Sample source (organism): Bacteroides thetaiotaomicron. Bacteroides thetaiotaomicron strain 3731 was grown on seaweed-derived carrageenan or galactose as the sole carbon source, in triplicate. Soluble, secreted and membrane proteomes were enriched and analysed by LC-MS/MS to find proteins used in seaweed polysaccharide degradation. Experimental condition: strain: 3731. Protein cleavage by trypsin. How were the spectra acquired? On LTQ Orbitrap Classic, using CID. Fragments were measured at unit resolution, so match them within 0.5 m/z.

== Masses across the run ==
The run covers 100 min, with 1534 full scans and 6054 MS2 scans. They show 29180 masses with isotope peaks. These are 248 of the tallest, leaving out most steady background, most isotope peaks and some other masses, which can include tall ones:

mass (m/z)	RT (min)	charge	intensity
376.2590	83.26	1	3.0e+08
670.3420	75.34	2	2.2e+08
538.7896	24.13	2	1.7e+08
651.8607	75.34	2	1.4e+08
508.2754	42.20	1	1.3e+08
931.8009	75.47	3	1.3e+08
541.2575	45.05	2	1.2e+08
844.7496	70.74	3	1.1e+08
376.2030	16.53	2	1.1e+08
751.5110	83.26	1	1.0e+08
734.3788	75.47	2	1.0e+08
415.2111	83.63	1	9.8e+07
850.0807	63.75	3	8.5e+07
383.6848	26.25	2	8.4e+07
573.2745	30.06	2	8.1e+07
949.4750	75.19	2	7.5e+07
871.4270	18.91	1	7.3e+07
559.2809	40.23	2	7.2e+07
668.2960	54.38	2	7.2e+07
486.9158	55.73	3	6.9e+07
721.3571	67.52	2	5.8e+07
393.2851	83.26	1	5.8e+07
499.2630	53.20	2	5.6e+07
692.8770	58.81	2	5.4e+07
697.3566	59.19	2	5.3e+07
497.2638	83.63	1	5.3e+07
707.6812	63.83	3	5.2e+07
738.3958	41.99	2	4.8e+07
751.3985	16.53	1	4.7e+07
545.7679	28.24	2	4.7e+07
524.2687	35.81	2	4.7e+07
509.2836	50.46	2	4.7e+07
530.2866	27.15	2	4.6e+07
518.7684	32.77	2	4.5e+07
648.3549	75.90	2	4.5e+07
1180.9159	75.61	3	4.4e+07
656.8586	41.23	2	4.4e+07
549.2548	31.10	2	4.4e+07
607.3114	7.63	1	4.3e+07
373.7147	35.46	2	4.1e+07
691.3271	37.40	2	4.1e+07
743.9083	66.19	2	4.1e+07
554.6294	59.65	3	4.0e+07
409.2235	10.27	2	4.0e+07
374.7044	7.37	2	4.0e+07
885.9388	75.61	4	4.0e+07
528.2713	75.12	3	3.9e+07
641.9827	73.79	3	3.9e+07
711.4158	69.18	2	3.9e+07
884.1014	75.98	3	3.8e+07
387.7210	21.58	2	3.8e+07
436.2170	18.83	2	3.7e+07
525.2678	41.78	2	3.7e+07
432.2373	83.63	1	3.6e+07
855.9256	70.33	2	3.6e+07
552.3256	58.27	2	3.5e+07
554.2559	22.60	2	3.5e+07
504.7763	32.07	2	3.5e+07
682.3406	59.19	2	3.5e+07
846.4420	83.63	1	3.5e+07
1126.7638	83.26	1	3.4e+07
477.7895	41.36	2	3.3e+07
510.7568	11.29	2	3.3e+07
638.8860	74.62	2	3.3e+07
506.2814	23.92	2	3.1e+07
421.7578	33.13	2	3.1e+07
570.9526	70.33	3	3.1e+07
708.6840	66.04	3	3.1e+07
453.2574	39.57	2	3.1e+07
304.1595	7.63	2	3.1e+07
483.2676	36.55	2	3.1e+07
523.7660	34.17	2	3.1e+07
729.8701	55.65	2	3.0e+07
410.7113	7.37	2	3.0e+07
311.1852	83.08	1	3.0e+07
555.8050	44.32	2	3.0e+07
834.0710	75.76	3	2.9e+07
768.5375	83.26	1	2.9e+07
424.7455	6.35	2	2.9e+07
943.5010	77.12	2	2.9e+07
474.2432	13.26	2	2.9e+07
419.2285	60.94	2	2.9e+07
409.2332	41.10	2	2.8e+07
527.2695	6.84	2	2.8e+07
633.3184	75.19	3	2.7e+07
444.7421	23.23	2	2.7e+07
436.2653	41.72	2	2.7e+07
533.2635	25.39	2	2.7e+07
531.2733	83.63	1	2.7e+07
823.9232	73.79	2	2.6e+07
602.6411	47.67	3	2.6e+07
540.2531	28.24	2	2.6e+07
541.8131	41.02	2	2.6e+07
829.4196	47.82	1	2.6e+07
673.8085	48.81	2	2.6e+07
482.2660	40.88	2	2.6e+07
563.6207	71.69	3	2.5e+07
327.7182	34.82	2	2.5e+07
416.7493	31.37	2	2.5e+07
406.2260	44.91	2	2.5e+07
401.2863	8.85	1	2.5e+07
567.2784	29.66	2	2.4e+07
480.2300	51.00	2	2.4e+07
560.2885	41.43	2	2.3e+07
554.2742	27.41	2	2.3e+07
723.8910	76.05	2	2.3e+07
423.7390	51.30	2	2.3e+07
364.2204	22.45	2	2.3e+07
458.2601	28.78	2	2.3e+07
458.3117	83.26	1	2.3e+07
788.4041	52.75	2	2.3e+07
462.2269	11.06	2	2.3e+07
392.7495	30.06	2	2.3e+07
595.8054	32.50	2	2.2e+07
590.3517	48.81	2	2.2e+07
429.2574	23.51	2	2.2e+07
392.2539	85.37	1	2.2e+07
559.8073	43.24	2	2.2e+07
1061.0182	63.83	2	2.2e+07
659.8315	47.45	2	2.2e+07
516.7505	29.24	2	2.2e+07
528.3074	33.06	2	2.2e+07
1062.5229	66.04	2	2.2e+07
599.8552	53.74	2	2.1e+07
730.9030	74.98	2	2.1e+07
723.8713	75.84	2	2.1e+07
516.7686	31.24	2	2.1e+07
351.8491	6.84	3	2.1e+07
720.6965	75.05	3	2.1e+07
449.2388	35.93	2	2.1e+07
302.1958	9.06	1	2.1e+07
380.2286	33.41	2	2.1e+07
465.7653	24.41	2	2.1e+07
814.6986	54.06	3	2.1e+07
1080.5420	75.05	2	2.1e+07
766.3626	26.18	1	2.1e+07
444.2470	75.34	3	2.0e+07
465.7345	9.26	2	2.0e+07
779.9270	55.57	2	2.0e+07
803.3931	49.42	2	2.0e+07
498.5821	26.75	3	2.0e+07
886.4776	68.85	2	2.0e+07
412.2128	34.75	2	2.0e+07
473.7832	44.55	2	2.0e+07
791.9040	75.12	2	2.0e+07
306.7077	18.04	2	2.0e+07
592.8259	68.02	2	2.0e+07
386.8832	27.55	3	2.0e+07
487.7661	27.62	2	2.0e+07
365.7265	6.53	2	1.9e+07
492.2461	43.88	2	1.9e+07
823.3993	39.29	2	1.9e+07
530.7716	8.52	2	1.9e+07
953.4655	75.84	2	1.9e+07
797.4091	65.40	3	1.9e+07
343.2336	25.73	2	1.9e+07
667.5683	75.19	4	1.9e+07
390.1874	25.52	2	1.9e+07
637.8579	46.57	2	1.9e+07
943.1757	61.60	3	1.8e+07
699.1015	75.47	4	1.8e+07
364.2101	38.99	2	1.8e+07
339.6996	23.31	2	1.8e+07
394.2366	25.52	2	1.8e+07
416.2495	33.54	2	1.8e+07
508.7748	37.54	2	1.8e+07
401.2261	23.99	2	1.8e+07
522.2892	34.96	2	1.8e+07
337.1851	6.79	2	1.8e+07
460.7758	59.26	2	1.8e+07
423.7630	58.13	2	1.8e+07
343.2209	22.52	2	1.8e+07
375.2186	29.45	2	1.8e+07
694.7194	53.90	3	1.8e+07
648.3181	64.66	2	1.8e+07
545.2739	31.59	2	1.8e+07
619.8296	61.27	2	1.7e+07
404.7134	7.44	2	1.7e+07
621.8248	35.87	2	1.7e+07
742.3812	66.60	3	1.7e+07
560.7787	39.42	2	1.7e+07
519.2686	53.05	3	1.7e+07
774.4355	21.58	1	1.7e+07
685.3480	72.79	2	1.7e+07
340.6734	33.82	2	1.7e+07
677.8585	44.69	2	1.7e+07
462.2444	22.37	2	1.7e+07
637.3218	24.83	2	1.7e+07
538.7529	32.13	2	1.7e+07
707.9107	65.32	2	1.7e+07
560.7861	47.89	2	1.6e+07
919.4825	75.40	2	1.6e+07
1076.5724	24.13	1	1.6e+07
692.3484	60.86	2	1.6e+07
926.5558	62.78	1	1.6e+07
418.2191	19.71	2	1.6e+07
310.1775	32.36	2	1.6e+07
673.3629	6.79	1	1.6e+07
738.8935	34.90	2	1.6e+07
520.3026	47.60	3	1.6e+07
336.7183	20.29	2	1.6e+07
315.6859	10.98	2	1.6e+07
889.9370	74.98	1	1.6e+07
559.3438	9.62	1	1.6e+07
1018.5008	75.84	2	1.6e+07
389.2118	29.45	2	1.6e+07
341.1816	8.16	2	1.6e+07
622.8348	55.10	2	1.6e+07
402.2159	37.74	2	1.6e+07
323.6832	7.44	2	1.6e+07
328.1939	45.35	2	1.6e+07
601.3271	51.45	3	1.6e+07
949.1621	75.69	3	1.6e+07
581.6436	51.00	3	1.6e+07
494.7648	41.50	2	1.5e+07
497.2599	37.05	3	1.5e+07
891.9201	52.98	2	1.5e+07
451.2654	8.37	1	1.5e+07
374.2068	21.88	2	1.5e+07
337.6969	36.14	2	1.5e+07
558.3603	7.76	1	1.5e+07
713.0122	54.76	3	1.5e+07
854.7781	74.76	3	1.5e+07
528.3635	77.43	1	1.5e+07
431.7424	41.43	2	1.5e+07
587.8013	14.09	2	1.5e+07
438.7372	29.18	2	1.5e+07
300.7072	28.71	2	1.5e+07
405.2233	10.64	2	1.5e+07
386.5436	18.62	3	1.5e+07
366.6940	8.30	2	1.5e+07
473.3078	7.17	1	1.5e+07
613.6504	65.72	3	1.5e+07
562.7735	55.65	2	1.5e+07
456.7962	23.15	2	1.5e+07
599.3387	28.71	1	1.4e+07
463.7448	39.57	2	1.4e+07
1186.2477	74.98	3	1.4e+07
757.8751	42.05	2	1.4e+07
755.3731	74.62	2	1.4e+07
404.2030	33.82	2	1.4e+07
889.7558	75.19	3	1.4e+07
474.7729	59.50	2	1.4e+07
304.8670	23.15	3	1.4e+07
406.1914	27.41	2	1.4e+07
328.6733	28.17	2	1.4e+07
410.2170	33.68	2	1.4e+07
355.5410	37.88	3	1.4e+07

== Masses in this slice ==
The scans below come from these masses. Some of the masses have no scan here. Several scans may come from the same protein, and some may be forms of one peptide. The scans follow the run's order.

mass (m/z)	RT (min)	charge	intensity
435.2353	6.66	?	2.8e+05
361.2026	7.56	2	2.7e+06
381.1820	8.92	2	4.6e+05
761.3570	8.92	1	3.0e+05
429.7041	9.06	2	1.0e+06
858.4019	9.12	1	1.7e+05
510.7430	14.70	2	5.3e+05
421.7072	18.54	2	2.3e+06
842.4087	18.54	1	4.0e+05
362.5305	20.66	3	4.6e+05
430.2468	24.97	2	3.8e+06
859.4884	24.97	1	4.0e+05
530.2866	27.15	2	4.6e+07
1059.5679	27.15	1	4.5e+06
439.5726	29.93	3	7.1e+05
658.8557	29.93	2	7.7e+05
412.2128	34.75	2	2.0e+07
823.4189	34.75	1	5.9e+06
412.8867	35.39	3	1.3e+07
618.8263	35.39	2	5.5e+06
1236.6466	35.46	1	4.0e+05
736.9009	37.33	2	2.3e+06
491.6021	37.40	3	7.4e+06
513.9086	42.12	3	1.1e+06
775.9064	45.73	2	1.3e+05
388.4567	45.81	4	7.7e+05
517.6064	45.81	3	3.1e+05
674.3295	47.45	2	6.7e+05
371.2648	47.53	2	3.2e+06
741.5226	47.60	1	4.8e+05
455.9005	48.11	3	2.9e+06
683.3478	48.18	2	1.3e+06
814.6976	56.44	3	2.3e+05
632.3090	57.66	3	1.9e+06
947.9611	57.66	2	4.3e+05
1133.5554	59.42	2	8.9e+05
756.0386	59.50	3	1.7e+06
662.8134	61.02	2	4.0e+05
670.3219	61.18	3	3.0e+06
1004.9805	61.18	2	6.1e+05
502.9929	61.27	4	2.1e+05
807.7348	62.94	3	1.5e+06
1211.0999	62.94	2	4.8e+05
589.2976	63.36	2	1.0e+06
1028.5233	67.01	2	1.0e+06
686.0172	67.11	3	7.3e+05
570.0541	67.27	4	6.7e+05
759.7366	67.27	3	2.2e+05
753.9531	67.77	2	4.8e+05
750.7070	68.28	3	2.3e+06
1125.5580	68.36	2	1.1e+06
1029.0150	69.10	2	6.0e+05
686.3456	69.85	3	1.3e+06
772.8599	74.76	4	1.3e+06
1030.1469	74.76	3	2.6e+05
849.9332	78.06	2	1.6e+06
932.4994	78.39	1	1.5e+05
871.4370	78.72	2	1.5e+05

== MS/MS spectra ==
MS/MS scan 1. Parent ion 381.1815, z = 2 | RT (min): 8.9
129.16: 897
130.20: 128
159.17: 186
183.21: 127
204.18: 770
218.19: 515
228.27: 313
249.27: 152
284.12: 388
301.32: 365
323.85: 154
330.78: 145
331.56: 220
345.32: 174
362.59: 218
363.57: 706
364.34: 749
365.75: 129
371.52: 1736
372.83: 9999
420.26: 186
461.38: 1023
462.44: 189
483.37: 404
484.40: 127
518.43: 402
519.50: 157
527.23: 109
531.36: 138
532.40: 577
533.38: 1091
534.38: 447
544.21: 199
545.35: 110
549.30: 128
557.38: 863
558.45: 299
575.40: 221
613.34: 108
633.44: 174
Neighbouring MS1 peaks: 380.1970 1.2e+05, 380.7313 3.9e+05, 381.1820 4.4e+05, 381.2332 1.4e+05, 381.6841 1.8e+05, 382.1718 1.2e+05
Best hit: WNGGEAK
Confidence in the match: fairly confident
Protein: Tetratricopeptide repeat (ERS852511_04496, A0A0P0EPF9)
Ions assigned: 129.16 = y(1)-H2O; 218.19 = y(2); 284.12 = b(2)-NH3; 301.32 = b(2); 461.38 = y(5); 462.44 = y(5) 13C; 557.38 = y(6)-H2O; 575.40 = y(6)

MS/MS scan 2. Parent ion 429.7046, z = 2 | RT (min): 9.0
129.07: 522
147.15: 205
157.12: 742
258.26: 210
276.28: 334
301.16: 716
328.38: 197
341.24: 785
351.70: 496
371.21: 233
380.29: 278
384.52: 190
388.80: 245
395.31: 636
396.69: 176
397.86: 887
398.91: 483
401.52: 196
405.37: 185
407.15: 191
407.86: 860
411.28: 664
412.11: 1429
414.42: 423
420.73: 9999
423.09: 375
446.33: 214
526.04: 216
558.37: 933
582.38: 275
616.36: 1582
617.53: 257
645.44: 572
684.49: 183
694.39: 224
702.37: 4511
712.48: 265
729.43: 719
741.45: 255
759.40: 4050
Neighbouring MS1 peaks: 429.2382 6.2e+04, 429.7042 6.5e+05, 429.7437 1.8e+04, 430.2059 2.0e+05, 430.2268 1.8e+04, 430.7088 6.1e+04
Best hit: VGGSYTM[Oxidation]K
Confidence in the match: confident
Protein: Tetratricopeptide repeat (ERS852511_04496, A0A0P0EPF9)
Ions assigned: 147.15 = y(1); 157.12 = b(2); 276.28 = y(2)-H2O; 301.16 = b(4); 351.70 = y(6)²⁺; 380.29 = y(7)²⁺; 395.31 = y(3); 420.73 = prec-H2O²⁺; 446.33 = b(5)-H2O; 558.37 = y(4); 645.44 = y(5); 694.39 = b(7)-H2O; 702.37 = y(6); 712.48 = b(7); 741.45 = y(7)-H2O; 759.40 = y(7)

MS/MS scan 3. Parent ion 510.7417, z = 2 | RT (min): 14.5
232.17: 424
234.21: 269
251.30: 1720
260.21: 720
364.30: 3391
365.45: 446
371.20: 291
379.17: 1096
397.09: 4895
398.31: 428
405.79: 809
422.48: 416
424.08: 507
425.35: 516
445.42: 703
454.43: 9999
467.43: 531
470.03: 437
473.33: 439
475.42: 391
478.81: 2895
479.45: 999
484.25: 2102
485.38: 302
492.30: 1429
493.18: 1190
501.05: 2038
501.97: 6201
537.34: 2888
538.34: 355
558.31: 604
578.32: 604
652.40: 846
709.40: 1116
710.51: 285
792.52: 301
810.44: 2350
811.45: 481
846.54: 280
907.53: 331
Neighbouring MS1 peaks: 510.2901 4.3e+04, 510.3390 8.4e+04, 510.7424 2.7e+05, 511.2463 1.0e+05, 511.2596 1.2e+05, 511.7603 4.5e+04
Best hit: unknown

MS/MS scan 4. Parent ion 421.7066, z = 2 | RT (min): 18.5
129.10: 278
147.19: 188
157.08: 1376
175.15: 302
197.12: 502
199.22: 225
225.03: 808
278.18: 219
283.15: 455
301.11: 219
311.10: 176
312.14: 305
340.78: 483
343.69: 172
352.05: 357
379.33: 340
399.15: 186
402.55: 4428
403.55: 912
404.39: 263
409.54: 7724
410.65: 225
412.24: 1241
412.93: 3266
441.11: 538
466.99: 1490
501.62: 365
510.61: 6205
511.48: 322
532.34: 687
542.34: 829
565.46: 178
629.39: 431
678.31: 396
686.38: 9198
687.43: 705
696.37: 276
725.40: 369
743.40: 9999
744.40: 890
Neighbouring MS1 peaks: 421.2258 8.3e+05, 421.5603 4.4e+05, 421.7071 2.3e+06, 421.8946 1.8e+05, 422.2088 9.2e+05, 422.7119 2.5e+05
Against scan 2, this peptide measures about 16.00 Da lighter. Shared peaks include that scan's b(2), b(4) and y(1). Shifted by that mass: that scan's b(7) to 696.37, y(3) to 379.33, y(4) to 542.34, y(5) to 629.39, y(6) to 686.38.
Best hit: VGGSYTMK
Confidence in the match: confident
Protein: Tetratricopeptide repeat (ERS852511_04496, A0A0P0EPF9)
Ions assigned: 147.19 = y(1); 157.08 = b(2); 197.12 = b(3)-NH3; 278.18 = y(2); 283.15 = b(4)-H2O; 301.11 = b(4); 379.33 = y(3); 412.93 = prec-H2O²⁺; 542.34 = y(4); 629.39 = y(5); 678.31 = b(7)-H2O; 686.38 = y(6); 687.43 = y(6) 13C; 696.37 = b(7); 725.40 = y(7)-H2O; 743.40 = y(7); 744.40 = y(7) 13C

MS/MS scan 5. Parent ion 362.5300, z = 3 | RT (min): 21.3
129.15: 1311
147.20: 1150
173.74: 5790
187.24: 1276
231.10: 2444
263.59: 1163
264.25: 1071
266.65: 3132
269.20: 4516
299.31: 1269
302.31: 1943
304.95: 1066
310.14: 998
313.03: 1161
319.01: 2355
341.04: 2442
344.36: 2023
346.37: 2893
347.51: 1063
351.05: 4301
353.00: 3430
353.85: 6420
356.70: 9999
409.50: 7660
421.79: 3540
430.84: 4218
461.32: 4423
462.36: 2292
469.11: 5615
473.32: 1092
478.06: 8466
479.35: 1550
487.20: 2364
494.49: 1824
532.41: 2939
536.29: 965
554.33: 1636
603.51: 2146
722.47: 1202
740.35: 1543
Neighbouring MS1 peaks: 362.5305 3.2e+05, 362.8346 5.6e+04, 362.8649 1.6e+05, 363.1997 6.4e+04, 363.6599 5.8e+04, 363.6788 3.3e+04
Best hit: MHTIAADAKK
Confidence in the match: confident
Protein: YtxH domain-containing protein (BatF92_02320, A0A679H5U0)
Ions assigned: 129.15 = y(1)-H2O; 147.20 = y(1); 173.74 = y(3)²⁺; 266.65 = y(5)²⁺; 269.20 = b(2); 302.31 = y(6)²⁺; 319.01 = y(9)³⁺; 346.37 = y(3); 356.70 = prec-H2O³⁺; 409.50 = y(8)²⁺; 461.32 = y(4); 478.06 = y(9)²⁺; 532.41 = y(5); 554.33 = b(5); 603.51 = y(6); 740.35 = b(7)

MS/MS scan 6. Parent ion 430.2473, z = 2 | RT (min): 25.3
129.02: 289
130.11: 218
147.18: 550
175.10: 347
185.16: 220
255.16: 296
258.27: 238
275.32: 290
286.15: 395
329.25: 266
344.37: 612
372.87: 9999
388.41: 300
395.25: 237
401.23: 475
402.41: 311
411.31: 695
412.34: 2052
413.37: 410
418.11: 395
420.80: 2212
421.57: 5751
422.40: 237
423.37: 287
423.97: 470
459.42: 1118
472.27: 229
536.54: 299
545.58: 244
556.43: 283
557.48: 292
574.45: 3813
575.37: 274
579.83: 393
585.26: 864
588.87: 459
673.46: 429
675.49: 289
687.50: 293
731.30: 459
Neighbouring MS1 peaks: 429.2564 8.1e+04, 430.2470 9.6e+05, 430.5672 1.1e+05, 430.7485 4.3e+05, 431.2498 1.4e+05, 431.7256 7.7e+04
Best hit: DGIDALKK
Confidence in the match: confident
Protein: Ribosome-recycling factor (frr, Q8A5J0)
Ions assigned: 147.18 = y(1); 275.32 = y(2); 286.15 = b(3); 372.87 = y(7)²⁺; 388.41 = y(3); 401.23 = b(4); 421.57 = prec-H2O²⁺; 459.42 = y(4); 472.27 = b(5); 556.43 = y(5)-H2O; 574.45 = y(5); 575.37 = y(5) 13C; 585.26 = b(6); 687.50 = y(6)

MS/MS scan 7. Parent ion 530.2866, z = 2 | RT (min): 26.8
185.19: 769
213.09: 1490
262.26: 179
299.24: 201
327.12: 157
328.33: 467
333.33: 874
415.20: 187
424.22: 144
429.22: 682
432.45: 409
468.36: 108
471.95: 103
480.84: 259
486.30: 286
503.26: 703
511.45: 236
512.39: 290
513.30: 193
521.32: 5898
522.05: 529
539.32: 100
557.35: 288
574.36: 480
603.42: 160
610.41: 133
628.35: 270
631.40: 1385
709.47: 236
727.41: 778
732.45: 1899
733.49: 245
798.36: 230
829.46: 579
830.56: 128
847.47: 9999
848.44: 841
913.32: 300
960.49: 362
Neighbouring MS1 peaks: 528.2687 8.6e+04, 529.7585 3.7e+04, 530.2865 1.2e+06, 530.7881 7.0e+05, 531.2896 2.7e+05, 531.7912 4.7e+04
Best hit: VLDTGAAVADK
Confidence in the match: confident
Protein: YtxH domain-containing protein (BatF92_02320, A0A679H5U0)
Ions assigned: 185.19 = a(2); 213.09 = b(2); 262.26 = y(2); 328.33 = b(3); 333.33 = y(3); 429.22 = b(4); 432.45 = y(4); 480.84 = y(10)²⁺; 503.26 = y(5); 521.32 = prec-H2O²⁺; 539.32 = b(6)-H2O; 574.36 = y(6); 610.41 = b(7)-H2O; 628.35 = b(7); 631.40 = y(7); 709.47 = b(8)-H2O; 727.41 = b(8); 732.45 = y(8); 733.49 = y(8) 13C; 798.36 = b(9); 829.46 = y(9)-H2O; 830.56 = y(9)-H2O 13C; 847.47 = y(9); 848.44 = y(9) 13C; 960.49 = y(10)

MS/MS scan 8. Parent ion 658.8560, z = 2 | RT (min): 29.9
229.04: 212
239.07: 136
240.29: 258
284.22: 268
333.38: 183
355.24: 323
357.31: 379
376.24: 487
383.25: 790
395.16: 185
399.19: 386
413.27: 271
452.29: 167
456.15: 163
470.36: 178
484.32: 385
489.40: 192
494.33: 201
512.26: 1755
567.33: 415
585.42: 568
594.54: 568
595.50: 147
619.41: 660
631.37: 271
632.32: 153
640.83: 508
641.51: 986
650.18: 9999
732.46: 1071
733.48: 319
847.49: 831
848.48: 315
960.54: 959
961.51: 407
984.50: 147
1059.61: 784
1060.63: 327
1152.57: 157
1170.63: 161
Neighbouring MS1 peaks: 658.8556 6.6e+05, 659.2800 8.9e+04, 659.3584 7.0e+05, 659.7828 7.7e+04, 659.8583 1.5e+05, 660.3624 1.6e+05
Relative to scan 7, the neutral mass is about 257.14 Da heavier. Shared peaks include scan 7's y(7), y(8), y(9) and y(10). Shifted by that mass: scan 7's b(2) to 470.36 (b(4) here), b(3) to 585.42 (b(5) here).
Best hit: EKVLDTGAAVADK
Confidence in the match: confident
Protein: YtxH domain-containing protein (BatF92_02320, A0A679H5U0)
Ions assigned: 240.29 = b(2)-H2O; 357.31 = b(3); 470.36 = b(4); 567.33 = b(5)-H2O; 585.42 = b(5); 594.54 = y(12)²⁺; 631.37 = y(7); 650.18 = prec-H2O²⁺; 732.46 = y(8); 733.48 = y(8) 13C; 847.49 = y(9); 848.48 = y(9) 13C; 960.54 = y(10); 961.51 = y(10) 13C; 1059.61 = y(11); 1060.63 = y(11) 13C

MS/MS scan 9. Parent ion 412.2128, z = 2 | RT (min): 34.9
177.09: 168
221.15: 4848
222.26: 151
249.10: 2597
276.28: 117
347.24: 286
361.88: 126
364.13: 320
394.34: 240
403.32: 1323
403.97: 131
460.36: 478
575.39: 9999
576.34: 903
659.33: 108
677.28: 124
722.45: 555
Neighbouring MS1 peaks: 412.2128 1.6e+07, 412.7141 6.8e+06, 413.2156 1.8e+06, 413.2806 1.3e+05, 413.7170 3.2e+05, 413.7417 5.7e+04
Best hit: TFDLAEK
Confidence in the match: confident
Protein: YtxH domain-containing protein (BatF92_02320, A0A679H5U0)
Ions assigned: 221.15 = a(2); 249.10 = b(2); 276.28 = y(2); 347.24 = y(3); 364.13 = b(3); 403.32 = prec-H2O²⁺; 460.36 = y(4); 575.39 = y(5); 576.34 = y(5) 13C; 659.33 = b(6)-H2O; 677.28 = b(6); 722.45 = y(6)

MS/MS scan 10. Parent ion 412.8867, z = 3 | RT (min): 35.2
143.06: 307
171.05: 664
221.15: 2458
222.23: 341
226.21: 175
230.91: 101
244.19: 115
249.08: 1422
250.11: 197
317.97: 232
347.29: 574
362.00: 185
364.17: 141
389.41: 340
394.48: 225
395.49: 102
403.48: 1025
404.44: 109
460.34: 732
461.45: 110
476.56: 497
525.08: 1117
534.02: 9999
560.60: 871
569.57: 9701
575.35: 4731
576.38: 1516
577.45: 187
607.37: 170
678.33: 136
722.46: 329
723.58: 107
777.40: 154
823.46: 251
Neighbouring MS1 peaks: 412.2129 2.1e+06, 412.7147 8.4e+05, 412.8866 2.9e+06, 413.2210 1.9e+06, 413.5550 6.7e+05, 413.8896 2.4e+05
Compared with scan 9, the neutral mass is about 413.23 Da heavier. Recurring here: scan 9's y(3), y(4), y(5) and y(6). Shifted by that mass: scan 9's b(3) to 777.40 (b(7) here).
Best hit: VADKTFDLAEK
Confidence in the match: confident
Protein: YtxH domain-containing protein (BatF92_02320, A0A679H5U0)
Ions assigned: 171.05 = b(2); 249.08 = b(5)-H2O²⁺; 317.97 = y(8)³⁺; 347.29 = y(3); 389.41 = b(7)²⁺; 403.48 = y(7)-H2O²⁺; 460.34 = y(4); 461.45 = y(4) 13C; 476.56 = y(8)²⁺; 525.08 = y(9)-H2O²⁺; 534.02 = y(9)²⁺; 560.60 = y(10)-H2O²⁺; 569.57 = y(10)²⁺; 575.35 = y(5); 576.38 = y(5) 13C; 722.46 = y(6); 723.58 = y(6) 13C; 777.40 = b(7); 823.46 = y(7)

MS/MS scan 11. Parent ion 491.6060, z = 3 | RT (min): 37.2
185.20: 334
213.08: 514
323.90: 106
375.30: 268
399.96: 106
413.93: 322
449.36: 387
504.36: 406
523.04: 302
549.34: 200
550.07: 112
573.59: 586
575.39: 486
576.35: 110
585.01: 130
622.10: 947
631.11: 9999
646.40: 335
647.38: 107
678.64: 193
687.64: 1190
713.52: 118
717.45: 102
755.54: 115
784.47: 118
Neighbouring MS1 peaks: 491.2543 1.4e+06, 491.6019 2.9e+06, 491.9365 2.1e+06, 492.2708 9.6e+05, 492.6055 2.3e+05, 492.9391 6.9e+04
Best hit: VLDTGAAVADKVADK
Confidence in the match: leaning
Protein: YtxH domain-containing protein (BatF92_02320, A0A679H5U0), if the peptide is right
Ions assigned: 185.20 = a(2); 213.08 = b(2); 523.04 = y(11)²⁺; 573.59 = y(12)²⁺; 622.10 = y(13)-H2O²⁺; 631.11 = y(13)²⁺; 687.64 = y(14)²⁺

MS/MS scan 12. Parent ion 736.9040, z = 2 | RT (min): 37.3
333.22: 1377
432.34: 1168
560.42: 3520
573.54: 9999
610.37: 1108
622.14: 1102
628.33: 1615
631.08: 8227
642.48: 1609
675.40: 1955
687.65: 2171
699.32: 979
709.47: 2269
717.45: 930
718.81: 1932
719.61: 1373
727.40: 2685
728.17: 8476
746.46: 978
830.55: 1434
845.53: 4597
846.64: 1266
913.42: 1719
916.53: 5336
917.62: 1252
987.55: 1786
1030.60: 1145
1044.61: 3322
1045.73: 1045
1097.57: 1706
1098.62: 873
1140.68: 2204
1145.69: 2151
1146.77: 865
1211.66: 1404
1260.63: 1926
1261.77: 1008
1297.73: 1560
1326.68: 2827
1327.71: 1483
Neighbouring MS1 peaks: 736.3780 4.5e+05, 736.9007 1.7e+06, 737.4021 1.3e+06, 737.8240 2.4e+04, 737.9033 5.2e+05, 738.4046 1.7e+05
Relative to scan 7, the neutral mass is about 413.23 Da heavier. Recurring here: scan 7's b(7), b(8), y(3) and y(4). Shifted by that mass: that scan's b(9) to 1211.66 (b(13) here), y(2) to 675.40 (y(6) here), y(5) to 916.53 (y(9) here), y(6) to 987.55 (y(10) here), y(7) to 1044.61 (y(11) here).
Best hit: VLDTGAAVADKVADK
Confidence in the match: confident
Protein: YtxH domain-containing protein (BatF92_02320, A0A679H5U0)
Ions assigned: 333.22 = y(3); 432.34 = y(4); 560.42 = y(5); 573.54 = y(12)²⁺; 610.37 = b(7)-H2O; 628.33 = b(7); 631.08 = y(13)²⁺; 675.40 = y(6); 687.65 = y(14)²⁺; 709.47 = b(8)-H2O; 727.40 = b(8); 728.17 = prec-H2O²⁺; 746.46 = y(7); 845.53 = y(8); 846.64 = y(8) 13C; 913.42 = b(10); 916.53 = y(9); 917.62 = y(9) 13C; 987.55 = y(10); 1044.61 = y(11); 1045.73 = y(11) 13C; 1140.68 = b(12); 1145.69 = y(12); 1146.77 = y(12) 13C; 1211.66 = b(13); 1260.63 = y(13); 1261.77 = y(13) 13C; 1326.68 = b(14); 1327.71 = b(14) 13C

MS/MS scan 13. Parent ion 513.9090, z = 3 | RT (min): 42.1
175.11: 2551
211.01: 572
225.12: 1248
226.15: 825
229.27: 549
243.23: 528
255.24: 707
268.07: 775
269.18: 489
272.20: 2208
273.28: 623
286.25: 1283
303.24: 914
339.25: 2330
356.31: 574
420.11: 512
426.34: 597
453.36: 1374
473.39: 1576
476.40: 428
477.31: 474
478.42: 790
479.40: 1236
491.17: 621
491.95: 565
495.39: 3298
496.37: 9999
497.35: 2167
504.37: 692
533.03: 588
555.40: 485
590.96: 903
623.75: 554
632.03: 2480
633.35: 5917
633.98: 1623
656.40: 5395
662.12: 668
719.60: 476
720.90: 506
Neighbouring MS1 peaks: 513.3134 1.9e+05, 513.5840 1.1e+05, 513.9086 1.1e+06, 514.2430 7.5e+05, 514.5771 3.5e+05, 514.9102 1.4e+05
Best hit: not identified

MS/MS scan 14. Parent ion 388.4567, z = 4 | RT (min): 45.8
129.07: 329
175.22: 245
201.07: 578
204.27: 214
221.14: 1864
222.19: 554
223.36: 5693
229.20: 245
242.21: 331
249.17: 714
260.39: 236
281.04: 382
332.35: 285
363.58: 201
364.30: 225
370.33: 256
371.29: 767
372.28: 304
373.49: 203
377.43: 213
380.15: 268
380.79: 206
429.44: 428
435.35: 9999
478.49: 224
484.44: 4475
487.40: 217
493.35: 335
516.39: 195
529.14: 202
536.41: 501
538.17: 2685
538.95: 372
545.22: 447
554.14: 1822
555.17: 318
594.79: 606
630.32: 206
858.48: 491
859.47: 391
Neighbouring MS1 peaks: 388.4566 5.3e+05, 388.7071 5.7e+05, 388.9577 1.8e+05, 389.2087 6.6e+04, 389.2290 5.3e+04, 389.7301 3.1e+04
Best hit: TFDLAEKADDLKGK
Confidence in the match: confident
Protein: YtxH domain-containing protein (BatF92_02320, A0A679H5U0)
Ions assigned: 129.07 = y(1)-H2O; 204.27 = y(2); 221.14 = a(2); 223.36 = y(4)²⁺; 249.17 = b(2); 332.35 = y(3); 364.30 = b(3); 435.35 = y(12)³⁺; 538.17 = y(10)²⁺; 554.14 = b(10)²⁺; 858.48 = b(8)-H2O

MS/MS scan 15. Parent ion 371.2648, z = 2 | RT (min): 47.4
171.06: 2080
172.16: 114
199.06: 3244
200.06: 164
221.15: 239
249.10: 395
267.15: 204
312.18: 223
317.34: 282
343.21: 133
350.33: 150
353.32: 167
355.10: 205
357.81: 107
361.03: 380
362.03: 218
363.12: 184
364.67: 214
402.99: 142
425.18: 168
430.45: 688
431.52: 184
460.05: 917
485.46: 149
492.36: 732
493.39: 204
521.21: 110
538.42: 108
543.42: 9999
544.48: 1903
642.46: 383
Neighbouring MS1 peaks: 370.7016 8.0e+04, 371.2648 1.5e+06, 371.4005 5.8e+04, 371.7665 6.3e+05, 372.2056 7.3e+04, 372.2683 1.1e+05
Best hit: VVLLLGK
Confidence in the match: confident
Protein: Nitroreductase family protein (DW780_20810, A0A414HF08)
Ions assigned: 171.06 = a(2); 199.06 = b(2); 312.18 = b(3); 317.34 = y(3); 430.45 = y(4); 431.52 = y(4) 13C; 543.42 = y(5); 544.48 = y(5) 13C; 642.46 = y(6)

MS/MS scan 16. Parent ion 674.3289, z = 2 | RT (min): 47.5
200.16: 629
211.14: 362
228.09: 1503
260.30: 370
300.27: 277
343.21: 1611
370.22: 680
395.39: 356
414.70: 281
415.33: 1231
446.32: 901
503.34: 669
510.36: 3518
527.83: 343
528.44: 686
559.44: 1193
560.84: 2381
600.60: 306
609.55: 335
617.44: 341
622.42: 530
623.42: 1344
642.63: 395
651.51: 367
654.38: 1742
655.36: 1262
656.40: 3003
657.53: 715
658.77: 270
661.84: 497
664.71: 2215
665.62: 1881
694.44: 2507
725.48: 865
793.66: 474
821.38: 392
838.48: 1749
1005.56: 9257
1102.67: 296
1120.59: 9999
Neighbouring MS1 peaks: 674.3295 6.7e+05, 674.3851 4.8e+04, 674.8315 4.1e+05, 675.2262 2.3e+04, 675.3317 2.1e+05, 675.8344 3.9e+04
Best hit: NIDPDVAIN[Deamidated]GYR
Confidence in the match: fairly confident
Protein: SusC/RagA family TonB-linked outer membrane protein (BatF92_35430, A0A679HBT3)
Ions assigned: 200.16 = a(2); 211.14 = b(2)-NH3; 228.09 = b(2); 343.21 = b(3); 395.39 = y(3); 503.34 = y(9)²⁺; 510.36 = y(4); 560.84 = y(10)²⁺; 617.44 = y(11)²⁺; 623.42 = y(5); 654.38 = b(6); 694.44 = y(6); 725.48 = b(7); 821.38 = b(8)-NH3; 838.48 = b(8); 1005.56 = y(9); 1102.67 = y(10)-H2O; 1120.59 = y(10)

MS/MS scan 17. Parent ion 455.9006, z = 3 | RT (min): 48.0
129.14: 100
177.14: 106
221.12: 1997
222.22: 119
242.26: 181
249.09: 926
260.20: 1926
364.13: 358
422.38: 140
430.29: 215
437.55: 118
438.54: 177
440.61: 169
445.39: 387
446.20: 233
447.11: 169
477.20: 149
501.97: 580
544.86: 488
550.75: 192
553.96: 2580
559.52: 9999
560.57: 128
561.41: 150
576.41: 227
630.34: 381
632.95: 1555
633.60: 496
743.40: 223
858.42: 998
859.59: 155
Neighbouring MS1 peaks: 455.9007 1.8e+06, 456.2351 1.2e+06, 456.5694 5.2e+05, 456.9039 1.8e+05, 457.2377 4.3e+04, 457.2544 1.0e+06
Compared with scan 14, the neutral mass is about 185.12 Da lighter. The peaks in common include that scan's b(2), b(3) and b(10)²⁺. Shifted by that mass, divided by the ion's charge: that scan's y(10)²⁺ to 445.39 (y(8)²⁺ here).
Best hit: TFDLAEKADDLK
Confidence in the match: confident
Protein: YtxH domain-containing protein (BatF92_02320, A0A679H5U0)
Ions assigned: 221.12 = a(2); 249.09 = b(2); 260.20 = y(2); 364.13 = b(3); 445.39 = y(8)²⁺; 477.20 = b(4); 501.97 = y(9)²⁺; 544.86 = b(10)-H2O²⁺; 553.96 = b(10)²⁺; 559.52 = y(10)²⁺; 632.95 = y(11)²⁺; 858.42 = b(8)-H2O; 859.59 = b(8)-H2O 13C

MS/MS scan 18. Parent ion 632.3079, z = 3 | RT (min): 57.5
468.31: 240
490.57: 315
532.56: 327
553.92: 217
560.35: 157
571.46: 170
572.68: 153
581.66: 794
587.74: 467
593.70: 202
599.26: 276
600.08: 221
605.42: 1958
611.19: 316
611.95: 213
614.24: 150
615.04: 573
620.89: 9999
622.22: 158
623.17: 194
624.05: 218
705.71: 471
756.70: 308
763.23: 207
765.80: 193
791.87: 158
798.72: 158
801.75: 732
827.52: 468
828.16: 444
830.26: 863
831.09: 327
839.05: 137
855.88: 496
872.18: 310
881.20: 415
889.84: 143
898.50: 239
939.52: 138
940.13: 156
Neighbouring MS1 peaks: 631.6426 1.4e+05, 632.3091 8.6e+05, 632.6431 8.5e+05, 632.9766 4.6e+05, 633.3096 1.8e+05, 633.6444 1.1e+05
Best hit: QIEDMLADKDKEIM[Oxidation]TV
Confidence in the match: fairly confident
Protein: Ribosome-recycling factor (frr, Q8A5J0)
Ions assigned: 599.26 = b(5)-H2O; 827.52 = y(14)²⁺; 830.26 = b(14)-H2O²⁺ or b(14)-NH3²⁺

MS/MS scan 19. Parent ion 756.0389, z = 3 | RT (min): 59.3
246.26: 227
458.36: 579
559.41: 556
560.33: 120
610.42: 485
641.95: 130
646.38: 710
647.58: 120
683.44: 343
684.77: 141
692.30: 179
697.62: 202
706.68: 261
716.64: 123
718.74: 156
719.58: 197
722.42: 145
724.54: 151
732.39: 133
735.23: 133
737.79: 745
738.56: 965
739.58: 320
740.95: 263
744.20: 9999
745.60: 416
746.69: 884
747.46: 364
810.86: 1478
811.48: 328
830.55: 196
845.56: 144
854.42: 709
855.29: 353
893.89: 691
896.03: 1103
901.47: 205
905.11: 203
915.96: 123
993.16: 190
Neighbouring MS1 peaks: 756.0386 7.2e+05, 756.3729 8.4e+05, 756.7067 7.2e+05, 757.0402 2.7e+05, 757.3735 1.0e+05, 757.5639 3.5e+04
Best hit: VDSYGSM[Oxidation]VPISNVAALSTPDAR
Confidence in the match: fairly confident
Protein: Ribosome-recycling factor (frr, Q8A5J0)
Ions assigned: 246.26 = y(2); 458.36 = y(4); 559.41 = y(5); 560.33 = y(5) 13C; 646.38 = y(6); 683.44 = b(13)²⁺; 697.62 = y(14)-H2O²⁺; 706.68 = y(14)²⁺; 738.56 = b(7)-H2O; 739.58 = b(7)-H2O 13C; 745.60 = b(15)-H2O²⁺; 810.86 = b(16)²⁺; 854.42 = b(17)²⁺; 896.03 = b(18)-H2O²⁺; 905.11 = b(18)²⁺

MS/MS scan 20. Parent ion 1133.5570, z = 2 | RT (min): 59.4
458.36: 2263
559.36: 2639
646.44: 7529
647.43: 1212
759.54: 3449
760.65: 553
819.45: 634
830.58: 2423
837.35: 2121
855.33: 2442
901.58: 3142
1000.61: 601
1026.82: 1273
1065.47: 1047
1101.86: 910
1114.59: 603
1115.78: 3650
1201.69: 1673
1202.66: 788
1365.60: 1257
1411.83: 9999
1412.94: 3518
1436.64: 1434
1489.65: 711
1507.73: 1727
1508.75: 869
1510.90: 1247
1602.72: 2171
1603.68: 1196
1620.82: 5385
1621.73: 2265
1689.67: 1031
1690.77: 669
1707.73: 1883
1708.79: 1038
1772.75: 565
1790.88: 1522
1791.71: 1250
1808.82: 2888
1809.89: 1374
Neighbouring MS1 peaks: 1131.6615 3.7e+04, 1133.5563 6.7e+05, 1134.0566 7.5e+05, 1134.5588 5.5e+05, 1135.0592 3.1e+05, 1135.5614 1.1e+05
The same neutral mass as scan 19, in a different charge state and at about the same time. Shared peaks include scan 19's y(4), y(5) and y(6).
Best hit: VDSYGSM[Oxidation]VPISNVAALSTPDAR
Confidence in the match: confident
Protein: Ribosome-recycling factor (frr, Q8A5J0)
Ions assigned: 458.36 = y(4); 559.36 = y(5); 646.44 = y(6); 647.43 = y(6) 13C; 759.54 = y(7); 760.65 = y(7) 13C; 830.58 = y(8); 837.35 = b(8)-H2O; 855.33 = b(8); 901.58 = y(9); 1000.61 = y(10); 1026.82 = y(20)²⁺; 1065.47 = b(10); 1114.59 = y(11); 1201.69 = y(12); 1202.66 = y(12) 13C; 1365.60 = b(13); 1411.83 = y(14); 1412.94 = y(14) 13C; 1436.64 = b(14); 1489.65 = b(15)-H2O; 1507.73 = b(15); 1508.75 = b(15) 13C; 1510.90 = y(15); 1602.72 = b(16)-H2O; 1603.68 = b(16)-H2O 13C; 1620.82 = b(16); 1621.73 = b(16) 13C; 1707.73 = b(17); 1708.79 = b(17) 13C; 1790.88 = b(18)-H2O; 1791.71 = b(18)-H2O 13C; 1808.82 = b(18); 1809.89 = b(18) 13C

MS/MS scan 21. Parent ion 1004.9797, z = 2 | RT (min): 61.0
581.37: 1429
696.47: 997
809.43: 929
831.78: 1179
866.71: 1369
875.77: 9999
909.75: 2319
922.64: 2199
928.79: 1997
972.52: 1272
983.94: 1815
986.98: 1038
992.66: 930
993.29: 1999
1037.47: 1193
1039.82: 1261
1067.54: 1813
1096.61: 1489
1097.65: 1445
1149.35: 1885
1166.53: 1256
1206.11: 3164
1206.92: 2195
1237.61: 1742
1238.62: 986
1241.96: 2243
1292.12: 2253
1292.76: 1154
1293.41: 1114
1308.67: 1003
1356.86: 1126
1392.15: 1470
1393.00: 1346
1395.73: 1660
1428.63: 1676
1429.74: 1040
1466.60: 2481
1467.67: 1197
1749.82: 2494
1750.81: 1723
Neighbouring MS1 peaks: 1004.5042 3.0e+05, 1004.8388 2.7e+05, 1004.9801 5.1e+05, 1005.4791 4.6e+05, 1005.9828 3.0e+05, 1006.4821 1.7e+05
Best hit: MKPADASAAEDLLDAEAYK
Confidence in the match: confident
Protein: Glycine cleavage system H protein (gcvH, Q8A4S8)
Ions assigned: 581.37 = y(5); 696.47 = y(6); 809.43 = y(7); 875.77 = y(17)²⁺; 922.64 = y(8); 972.52 = b(10); 1037.47 = y(9); 1166.53 = y(10); 1237.61 = y(11); 1238.62 = y(11) 13C; 1308.67 = y(12); 1395.73 = y(13); 1428.63 = b(14); 1429.74 = b(14) 13C; 1466.60 = y(14); 1467.67 = y(14) 13C; 1749.82 = y(17); 1750.81 = y(17) 13C

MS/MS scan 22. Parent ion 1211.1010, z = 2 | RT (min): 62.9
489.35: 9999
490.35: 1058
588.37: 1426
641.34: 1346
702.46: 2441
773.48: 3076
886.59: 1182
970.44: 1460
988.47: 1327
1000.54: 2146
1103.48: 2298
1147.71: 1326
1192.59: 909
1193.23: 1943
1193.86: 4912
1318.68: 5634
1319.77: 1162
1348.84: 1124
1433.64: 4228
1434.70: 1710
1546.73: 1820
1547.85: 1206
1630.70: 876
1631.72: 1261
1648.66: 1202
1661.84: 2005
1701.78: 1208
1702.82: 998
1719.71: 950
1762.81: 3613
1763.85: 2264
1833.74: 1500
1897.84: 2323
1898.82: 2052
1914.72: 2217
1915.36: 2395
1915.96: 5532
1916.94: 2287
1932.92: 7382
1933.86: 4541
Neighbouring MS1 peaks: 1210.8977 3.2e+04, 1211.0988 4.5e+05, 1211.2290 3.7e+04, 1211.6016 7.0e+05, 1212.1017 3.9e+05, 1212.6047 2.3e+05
Best hit: GTTQGTITDIDGNFNLANVPSSAK
Confidence in the match: confident
Protein: SusC/RagA family TonB-linked outer membrane protein (BatF92_35430, A0A679HBT3)
Ions assigned: 489.35 = y(5); 490.35 = y(5) 13C; 588.37 = y(6); 641.34 = b(7)-H2O; 702.46 = y(7); 773.48 = y(8); 886.59 = y(9); 970.44 = b(10)-H2O; 988.47 = b(10); 1000.54 = y(10); 1103.48 = b(11); 1147.71 = y(11); 1318.68 = y(13); 1319.77 = y(13) 13C; 1433.64 = y(14); 1434.70 = y(14) 13C; 1546.73 = y(15); 1547.85 = y(15) 13C; 1630.70 = b(16)-H2O; 1631.72 = b(16)-NH3; 1648.66 = b(16); 1661.84 = y(16); 1701.78 = b(17)-H2O; 1719.71 = b(17); 1762.81 = y(17); 1763.85 = y(17) 13C; 1833.74 = b(18); 1915.96 = b(19)-NH3; 1916.94 = b(19)-NH3 13C; 1932.92 = b(19); 1933.86 = b(19) 13C

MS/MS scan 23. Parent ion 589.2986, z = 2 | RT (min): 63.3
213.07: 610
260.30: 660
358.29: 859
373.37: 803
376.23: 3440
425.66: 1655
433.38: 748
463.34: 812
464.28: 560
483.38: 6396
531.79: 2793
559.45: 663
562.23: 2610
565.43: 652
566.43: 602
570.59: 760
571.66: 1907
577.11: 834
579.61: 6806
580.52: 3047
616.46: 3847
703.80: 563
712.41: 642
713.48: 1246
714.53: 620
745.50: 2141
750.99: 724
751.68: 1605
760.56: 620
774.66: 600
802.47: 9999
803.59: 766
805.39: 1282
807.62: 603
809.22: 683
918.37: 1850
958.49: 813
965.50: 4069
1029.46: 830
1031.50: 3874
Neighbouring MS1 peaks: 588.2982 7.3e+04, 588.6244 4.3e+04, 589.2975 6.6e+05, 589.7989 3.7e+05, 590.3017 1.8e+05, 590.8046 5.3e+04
Best hit: DPYGEGWLIK
Confidence in the match: confident
Protein: Glycine cleavage system H protein (gcvH, Q8A4S8)
Ions assigned: 213.07 = b(2); 260.30 = y(2); 358.29 = b(3)-H2O; 373.37 = y(3); 376.23 = b(3); 433.38 = b(4); 483.38 = y(8)²⁺; 531.79 = y(9)²⁺; 559.45 = y(4); 562.23 = b(5); 616.46 = y(5); 745.50 = y(6); 802.47 = y(7); 803.59 = y(7) 13C; 805.39 = b(7); 918.37 = b(8); 965.50 = y(8); 1031.50 = b(9)

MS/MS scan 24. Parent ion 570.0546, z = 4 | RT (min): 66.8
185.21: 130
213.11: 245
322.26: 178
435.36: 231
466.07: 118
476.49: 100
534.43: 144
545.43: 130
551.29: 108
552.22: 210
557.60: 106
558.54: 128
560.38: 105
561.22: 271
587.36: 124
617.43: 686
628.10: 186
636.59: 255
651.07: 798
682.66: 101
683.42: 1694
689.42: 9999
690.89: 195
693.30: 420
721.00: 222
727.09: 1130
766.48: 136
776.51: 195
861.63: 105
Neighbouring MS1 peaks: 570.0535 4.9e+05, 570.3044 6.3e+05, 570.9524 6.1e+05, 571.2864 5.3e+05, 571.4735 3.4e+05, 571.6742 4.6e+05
Best hit: VLDTGAAVADKVADKTFDLAEK
Confidence in the match: fairly confident
Protein: YtxH domain-containing protein (BatF92_02320, A0A679H5U0)
Ions assigned: 213.11 = b(2); 689.42 = y(20)³⁺; 727.09 = b(8) or y(21)³⁺

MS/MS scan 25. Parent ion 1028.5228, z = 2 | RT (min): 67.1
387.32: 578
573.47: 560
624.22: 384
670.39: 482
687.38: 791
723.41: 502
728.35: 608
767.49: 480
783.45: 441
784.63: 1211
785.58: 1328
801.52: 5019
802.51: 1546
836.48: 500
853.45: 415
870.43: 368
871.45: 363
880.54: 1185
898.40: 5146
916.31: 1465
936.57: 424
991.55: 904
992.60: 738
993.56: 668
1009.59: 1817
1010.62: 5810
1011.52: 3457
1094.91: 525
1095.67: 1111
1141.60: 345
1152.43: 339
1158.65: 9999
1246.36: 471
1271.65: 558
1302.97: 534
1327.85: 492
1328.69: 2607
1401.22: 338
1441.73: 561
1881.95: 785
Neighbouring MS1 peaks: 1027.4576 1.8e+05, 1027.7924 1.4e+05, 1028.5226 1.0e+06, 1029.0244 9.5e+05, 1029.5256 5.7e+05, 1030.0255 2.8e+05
Best hit: AIIDSDLGIMPENNGEVIR
Confidence in the match: confident
Protein: Ribosome-recycling factor (frr, Q8A5J0)
Ions assigned: 387.32 = y(3); 573.47 = y(5); 670.39 = y(6)-NH3; 687.38 = y(6); 728.35 = b(7); 767.49 = b(8)-H2O; 783.45 = y(7)-H2O; 785.58 = b(8); 801.52 = y(7); 802.51 = y(7) 13C; 870.43 = a(9); 880.54 = b(9)-H2O; 898.40 = b(9); 936.57 = y(17)²⁺; 1009.59 = y(9)-H2O; 1141.60 = y(10)-NH3; 1158.65 = y(10); 1271.65 = y(11); 1328.69 = y(12); 1441.73 = y(13); 1881.95 = b(18)

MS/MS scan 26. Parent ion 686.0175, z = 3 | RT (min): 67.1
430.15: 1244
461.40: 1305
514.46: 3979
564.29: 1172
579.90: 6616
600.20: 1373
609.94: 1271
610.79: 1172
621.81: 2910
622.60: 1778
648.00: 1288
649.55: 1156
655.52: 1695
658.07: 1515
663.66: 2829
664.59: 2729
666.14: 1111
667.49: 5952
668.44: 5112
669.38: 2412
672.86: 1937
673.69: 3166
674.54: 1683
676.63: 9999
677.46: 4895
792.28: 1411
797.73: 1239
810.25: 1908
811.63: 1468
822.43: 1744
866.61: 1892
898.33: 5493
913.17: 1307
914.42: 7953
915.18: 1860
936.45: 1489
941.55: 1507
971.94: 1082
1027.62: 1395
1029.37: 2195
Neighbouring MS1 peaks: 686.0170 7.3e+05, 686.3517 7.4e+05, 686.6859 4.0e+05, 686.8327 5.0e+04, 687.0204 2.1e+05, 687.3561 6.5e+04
Best hit: AIIDSDLGIMPENNGEVIR
Confidence in the match: fairly confident
Protein: Ribosome-recycling factor (frr, Q8A5J0)
Ions assigned: 514.46 = y(9)²⁺; 564.29 = b(11)²⁺; 579.90 = y(10)²⁺; 676.63 = b(13)-H2O²⁺; 822.43 = y(15)²⁺; 898.33 = b(9); 936.45 = y(17)²⁺; 941.55 = b(18)²⁺; 1027.62 = y(9); 1029.37 = b(10)

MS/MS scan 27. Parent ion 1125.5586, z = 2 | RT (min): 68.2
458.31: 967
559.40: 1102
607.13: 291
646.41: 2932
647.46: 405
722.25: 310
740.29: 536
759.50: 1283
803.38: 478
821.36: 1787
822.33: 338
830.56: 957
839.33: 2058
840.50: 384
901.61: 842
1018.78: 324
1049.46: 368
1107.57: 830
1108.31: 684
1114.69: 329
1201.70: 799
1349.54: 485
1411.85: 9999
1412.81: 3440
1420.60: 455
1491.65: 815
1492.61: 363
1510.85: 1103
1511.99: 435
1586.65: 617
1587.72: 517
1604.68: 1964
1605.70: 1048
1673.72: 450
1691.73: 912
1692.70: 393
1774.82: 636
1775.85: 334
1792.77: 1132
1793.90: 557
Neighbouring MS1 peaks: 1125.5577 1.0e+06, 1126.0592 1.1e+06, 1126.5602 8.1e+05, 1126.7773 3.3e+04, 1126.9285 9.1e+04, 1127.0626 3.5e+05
Relative to scan 19, the neutral mass is about 15.99 Da lighter. Recurring here: that scan's y(4), y(5) and y(6).
Best hit: VDSYGSMVPISNVAALSTPDAR
Confidence in the match: confident
Protein: Ribosome-recycling factor (frr, Q8A5J0)
Ions assigned: 458.31 = y(4); 559.40 = y(5); 646.41 = y(6); 647.46 = y(6) 13C; 722.25 = b(7)-H2O; 740.29 = b(7); 759.50 = y(7); 821.36 = b(8)-H2O; 822.33 = b(8)-H2O 13C; 830.56 = y(8); 839.33 = b(8); 840.50 = b(8) 13C; 901.61 = y(9); 1018.78 = y(20)²⁺; 1049.46 = b(10); 1114.69 = y(11); 1201.70 = y(12); 1349.54 = b(13); 1411.85 = y(14); 1412.81 = y(14) 13C; 1420.60 = b(14); 1491.65 = b(15); 1492.61 = b(15) 13C; 1510.85 = y(15); 1511.99 = y(15) 13C; 1586.65 = b(16)-H2O; 1604.68 = b(16); 1605.70 = b(16) 13C; 1673.72 = b(17)-H2O; 1691.73 = b(17); 1692.70 = b(17) 13C; 1774.82 = b(18)-H2O; 1792.77 = b(18); 1793.90 = b(18) 13C

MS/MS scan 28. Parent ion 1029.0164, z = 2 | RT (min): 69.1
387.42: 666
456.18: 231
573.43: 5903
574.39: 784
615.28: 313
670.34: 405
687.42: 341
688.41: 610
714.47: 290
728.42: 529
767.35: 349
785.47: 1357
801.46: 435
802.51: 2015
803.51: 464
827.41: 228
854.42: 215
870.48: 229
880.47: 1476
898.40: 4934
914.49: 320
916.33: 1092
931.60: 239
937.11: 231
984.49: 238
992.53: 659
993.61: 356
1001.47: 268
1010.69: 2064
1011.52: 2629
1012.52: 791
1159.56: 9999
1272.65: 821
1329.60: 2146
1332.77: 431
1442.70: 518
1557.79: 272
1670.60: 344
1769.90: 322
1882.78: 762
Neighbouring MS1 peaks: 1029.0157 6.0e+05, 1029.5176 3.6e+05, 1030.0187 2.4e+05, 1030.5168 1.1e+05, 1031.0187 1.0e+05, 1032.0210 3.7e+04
Against scan 25, this peptide measures about 0.99 Da heavier. The peaks in common include that scan's b(7), b(8), b(9), y(3) and y(5).
Best hit: AIIDSDLGIMPENN[Deamidated]GEVIR
Confidence in the match: leaning
Protein: Ribosome-recycling factor (frr, Q8A5J0), if the peptide is right
Ions assigned: 387.42 = y(3); 573.43 = y(5); 574.39 = y(5) 13C; 615.28 = b(6); 670.34 = y(6)-H2O; 688.41 = y(6); 728.42 = b(7); 767.35 = b(8)-H2O; 785.47 = b(8); 802.51 = y(7); 803.51 = y(7) 13C; 870.48 = a(9); 880.47 = b(9)-H2O or y(16)²⁺; 898.40 = b(9); 914.49 = y(8)-NH3; 931.60 = y(8); 937.11 = y(17)²⁺; 984.49 = y(18)-H2O²⁺; 1001.47 = a(10); 1010.69 = y(9)-H2O; 1011.52 = b(10)-H2O or y(9)-NH3; 1159.56 = y(10); 1272.65 = y(11); 1329.60 = y(12); 1442.70 = y(13); 1557.79 = y(14); 1670.60 = b(16); 1769.90 = b(17); 1882.78 = b(18)

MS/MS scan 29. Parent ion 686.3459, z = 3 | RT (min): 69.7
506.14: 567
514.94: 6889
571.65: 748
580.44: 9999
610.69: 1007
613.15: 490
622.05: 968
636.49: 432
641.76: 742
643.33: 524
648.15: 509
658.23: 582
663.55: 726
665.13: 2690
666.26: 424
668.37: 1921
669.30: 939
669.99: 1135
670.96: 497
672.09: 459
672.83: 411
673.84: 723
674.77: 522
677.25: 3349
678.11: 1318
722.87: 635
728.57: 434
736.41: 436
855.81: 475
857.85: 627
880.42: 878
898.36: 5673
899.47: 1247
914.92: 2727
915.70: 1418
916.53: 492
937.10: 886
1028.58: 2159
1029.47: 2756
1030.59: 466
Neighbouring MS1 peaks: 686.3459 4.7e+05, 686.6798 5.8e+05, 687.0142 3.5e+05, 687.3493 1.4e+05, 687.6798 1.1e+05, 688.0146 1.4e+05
Compared with scan 26, this peptide measures about 0.99 Da heavier. Recurring here: scan 26's b(9), b(10) and y(9)²⁺.
Best hit: AIIDSDLGIMPENN[Deamidated]GEVIR
Confidence in the match: leaning
Other candidates: AIIDSDLGIMPEN[Deamidated]NGEVIR [doubtful]
Protein: Ribosome-recycling factor (frr, Q8A5J0)
Ions assigned, assuming the first: 514.94 = y(9)²⁺; 580.44 = y(10)²⁺; 665.13 = y(12)²⁺; 880.42 = y(16)²⁺ or b(9)-H2O; 898.36 = b(9); 899.47 = b(9) 13C; 937.10 = y(17)²⁺; 1028.58 = y(9); 1029.47 = b(10); 1030.59 = b(10) 13C

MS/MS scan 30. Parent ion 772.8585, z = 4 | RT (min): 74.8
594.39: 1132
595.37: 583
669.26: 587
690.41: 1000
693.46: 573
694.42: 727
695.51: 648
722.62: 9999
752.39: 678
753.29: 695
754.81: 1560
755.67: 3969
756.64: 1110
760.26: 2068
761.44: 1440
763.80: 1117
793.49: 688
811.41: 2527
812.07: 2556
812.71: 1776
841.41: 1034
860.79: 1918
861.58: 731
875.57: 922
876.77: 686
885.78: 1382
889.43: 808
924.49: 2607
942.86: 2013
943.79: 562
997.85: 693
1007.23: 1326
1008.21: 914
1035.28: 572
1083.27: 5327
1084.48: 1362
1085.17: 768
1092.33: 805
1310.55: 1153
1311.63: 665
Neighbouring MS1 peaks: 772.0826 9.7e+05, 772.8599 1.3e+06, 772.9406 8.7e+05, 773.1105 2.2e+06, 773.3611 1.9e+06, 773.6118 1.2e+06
Best hit: GDKFDFTIPADEAYGAYDEQHVFDLPK
Confidence in the match: fairly confident
Protein: Peptidyl-prolyl cis-trans isomerase (KHY35_14045, A0A6A2JHP0)
Ions assigned: 690.41 = y(18)³⁺; 693.46 = b(6)-NH3; 722.62 = y(19)³⁺; 760.26 = y(13)²⁺ or y(20)³⁺; 793.49 = b(7)-H2O; 811.41 = b(7); 924.49 = b(8); 1083.27 = y(19)²⁺

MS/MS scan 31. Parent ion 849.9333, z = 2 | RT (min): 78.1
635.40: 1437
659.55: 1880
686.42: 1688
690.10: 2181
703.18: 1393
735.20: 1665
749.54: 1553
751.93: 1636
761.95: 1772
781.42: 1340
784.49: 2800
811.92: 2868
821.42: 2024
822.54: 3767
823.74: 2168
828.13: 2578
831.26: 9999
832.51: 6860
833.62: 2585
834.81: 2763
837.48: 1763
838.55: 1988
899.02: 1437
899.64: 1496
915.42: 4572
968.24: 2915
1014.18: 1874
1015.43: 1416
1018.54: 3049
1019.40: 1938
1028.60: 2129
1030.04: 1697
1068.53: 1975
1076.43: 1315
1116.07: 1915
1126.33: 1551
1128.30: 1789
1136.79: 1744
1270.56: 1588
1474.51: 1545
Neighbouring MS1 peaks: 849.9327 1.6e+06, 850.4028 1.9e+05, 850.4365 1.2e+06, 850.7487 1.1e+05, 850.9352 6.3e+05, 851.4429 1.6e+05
Best hit: no peptide assigned

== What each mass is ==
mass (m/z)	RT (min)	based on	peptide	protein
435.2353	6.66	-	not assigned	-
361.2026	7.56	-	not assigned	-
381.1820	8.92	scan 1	WNGGEAK	Tetratricopeptide repeat (A0A0P0EPF9)
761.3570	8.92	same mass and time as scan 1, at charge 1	WNGGEAK	Tetratricopeptide repeat (A0A0P0EPF9)
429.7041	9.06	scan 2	VGGSYTM[Oxidation]K	Tetratricopeptide repeat (A0A0P0EPF9)
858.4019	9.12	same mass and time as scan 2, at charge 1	VGGSYTM[Oxidation]K	Tetratricopeptide repeat (A0A0P0EPF9)
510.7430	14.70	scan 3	not assigned	-
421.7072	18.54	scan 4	VGGSYTMK	Tetratricopeptide repeat (A0A0P0EPF9)
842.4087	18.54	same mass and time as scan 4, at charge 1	VGGSYTMK	Tetratricopeptide repeat (A0A0P0EPF9)
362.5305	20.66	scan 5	MHTIAADAKK	YtxH domain-containing protein (A0A679H5U0)
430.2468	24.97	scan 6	DGIDALKK	frr
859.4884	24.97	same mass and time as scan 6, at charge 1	DGIDALKK	frr
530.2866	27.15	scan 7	VLDTGAAVADK	YtxH domain-containing protein (A0A679H5U0)
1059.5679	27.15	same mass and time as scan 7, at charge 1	VLDTGAAVADK	YtxH domain-containing protein (A0A679H5U0)
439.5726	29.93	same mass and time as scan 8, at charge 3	EKVLDTGAAVADK	YtxH domain-containing protein (A0A679H5U0)
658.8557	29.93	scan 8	EKVLDTGAAVADK	YtxH domain-containing protein (A0A679H5U0)
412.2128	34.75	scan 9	TFDLAEK	YtxH domain-containing protein (A0A679H5U0)
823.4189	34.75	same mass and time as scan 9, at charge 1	TFDLAEK	YtxH domain-containing protein (A0A679H5U0)
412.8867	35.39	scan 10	VADKTFDLAEK	YtxH domain-containing protein (A0A679H5U0)
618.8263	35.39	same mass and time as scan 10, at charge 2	VADKTFDLAEK	YtxH domain-containing protein (A0A679H5U0)
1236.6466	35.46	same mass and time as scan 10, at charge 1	VADKTFDLAEK	YtxH domain-containing protein (A0A679H5U0)
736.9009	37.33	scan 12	VLDTGAAVADKVADK	YtxH domain-containing protein (A0A679H5U0)
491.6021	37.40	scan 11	VLDTGAAVADKVADK (uncertain)	YtxH domain-containing protein (A0A679H5U0), if the peptide is right
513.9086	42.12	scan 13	not assigned	-
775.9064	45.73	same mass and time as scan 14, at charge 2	TFDLAEKADDLKGK	YtxH domain-containing protein (A0A679H5U0)
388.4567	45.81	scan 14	TFDLAEKADDLKGK	YtxH domain-containing protein (A0A679H5U0)
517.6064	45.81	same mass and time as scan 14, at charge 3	TFDLAEKADDLKGK	YtxH domain-containing protein (A0A679H5U0)
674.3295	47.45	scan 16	NIDPDVAIN[Deamidated]GYR	SusC/RagA family TonB-linked outer membrane protein (A0A679HBT3)
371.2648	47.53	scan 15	VVLLLGK	Nitroreductase family protein (A0A414HF08)
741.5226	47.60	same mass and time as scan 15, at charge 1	VVLLLGK	Nitroreductase family protein (A0A414HF08)
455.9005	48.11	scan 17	TFDLAEKADDLK	YtxH domain-containing protein (A0A679H5U0)
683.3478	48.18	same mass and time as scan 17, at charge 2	TFDLAEKADDLK	YtxH domain-containing protein (A0A679H5U0)
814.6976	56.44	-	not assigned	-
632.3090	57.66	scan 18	QIEDMLADKDKEIM[Oxidation]TV	frr
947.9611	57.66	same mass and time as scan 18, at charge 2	QIEDMLADKDKEIM[Oxidation]TV	frr
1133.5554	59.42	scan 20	VDSYGSM[Oxidation]VPISNVAALSTPDAR	frr
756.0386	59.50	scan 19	VDSYGSM[Oxidation]VPISNVAALSTPDAR	frr
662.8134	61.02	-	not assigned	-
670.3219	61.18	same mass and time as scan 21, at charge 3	MKPADASAAEDLLDAEAYK	gcvH
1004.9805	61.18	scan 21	MKPADASAAEDLLDAEAYK	gcvH
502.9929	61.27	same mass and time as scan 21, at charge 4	MKPADASAAEDLLDAEAYK	gcvH
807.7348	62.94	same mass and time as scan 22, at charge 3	GTTQGTITDIDGNFNLANVPSSAK	SusC/RagA family TonB-linked outer membrane protein (A0A679HBT3)
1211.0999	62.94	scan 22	GTTQGTITDIDGNFNLANVPSSAK	SusC/RagA family TonB-linked outer membrane protein (A0A679HBT3)
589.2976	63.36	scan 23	DPYGEGWLIK	gcvH
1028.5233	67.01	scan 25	AIIDSDLGIMPENNGEVIR	frr
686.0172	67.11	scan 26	AIIDSDLGIMPENNGEVIR	frr
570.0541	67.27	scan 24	VLDTGAAVADKVADKTFDLAEK	YtxH domain-containing protein (A0A679H5U0)
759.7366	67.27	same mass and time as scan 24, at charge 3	VLDTGAAVADKVADKTFDLAEK	YtxH domain-containing protein (A0A679H5U0)
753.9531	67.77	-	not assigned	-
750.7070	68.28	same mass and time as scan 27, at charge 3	VDSYGSMVPISNVAALSTPDAR	frr
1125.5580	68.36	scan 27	VDSYGSMVPISNVAALSTPDAR	frr
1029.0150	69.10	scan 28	AIIDSDLGIMPENN[Deamidated]GEVIR (uncertain)	frr, if the peptide is right
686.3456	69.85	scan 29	AIIDSDLGIMPENN[Deamidated]GEVIR (site uncertain)	frr
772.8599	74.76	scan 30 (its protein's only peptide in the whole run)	GDKFDFTIPADEAYGAYDEQHVFDLPK	Peptidyl-prolyl cis-trans isomerase (A0A6A2JHP0) (rests on one peptide)
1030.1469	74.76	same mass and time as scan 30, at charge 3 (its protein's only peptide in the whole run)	GDKFDFTIPADEAYGAYDEQHVFDLPK	Peptidyl-prolyl cis-trans isomerase (A0A6A2JHP0) (rests on one peptide)
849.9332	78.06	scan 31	not assigned	-
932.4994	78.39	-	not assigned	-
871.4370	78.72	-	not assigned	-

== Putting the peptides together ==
- Scans 1, 2 and 4: 2 peptides of Tetratricopeptide repeat (ERS852511_04496, A0A0P0EPF9). These scans cover residues 73-79 and 101-108 of its 563 residues.
- Scans 5, 7, 8, 9, 10, 12, 14, 17 and 24: 9 peptides of YtxH domain-containing protein (BatF92_02320, A0A679H5U0). These scans cover residues 58-98 of its 98 residues. Scan 11 may belong here too.
- Scans 6, 18, 19, 20, 25, 26, 27 and 29: 4 peptides of Ribosome-recycling factor (frr, Q8A5J0). These scans cover residues 44-65, 83-101, 136-143 and 171-186 of its 186 residues. Scan 28 may belong here too.
- Scans 16 and 22: 2 peptides of SusC/RagA family TonB-linked outer membrane protein (BatF92_35430, A0A679HBT3). These scans cover residues 48-71 and 1002-1013 of its 1031 residues.
- Scans 21 and 23: 2 peptides of Glycine cleavage system H protein (gcvH, Q8A4S8). These scans cover residues 93-121 of its 126 residues.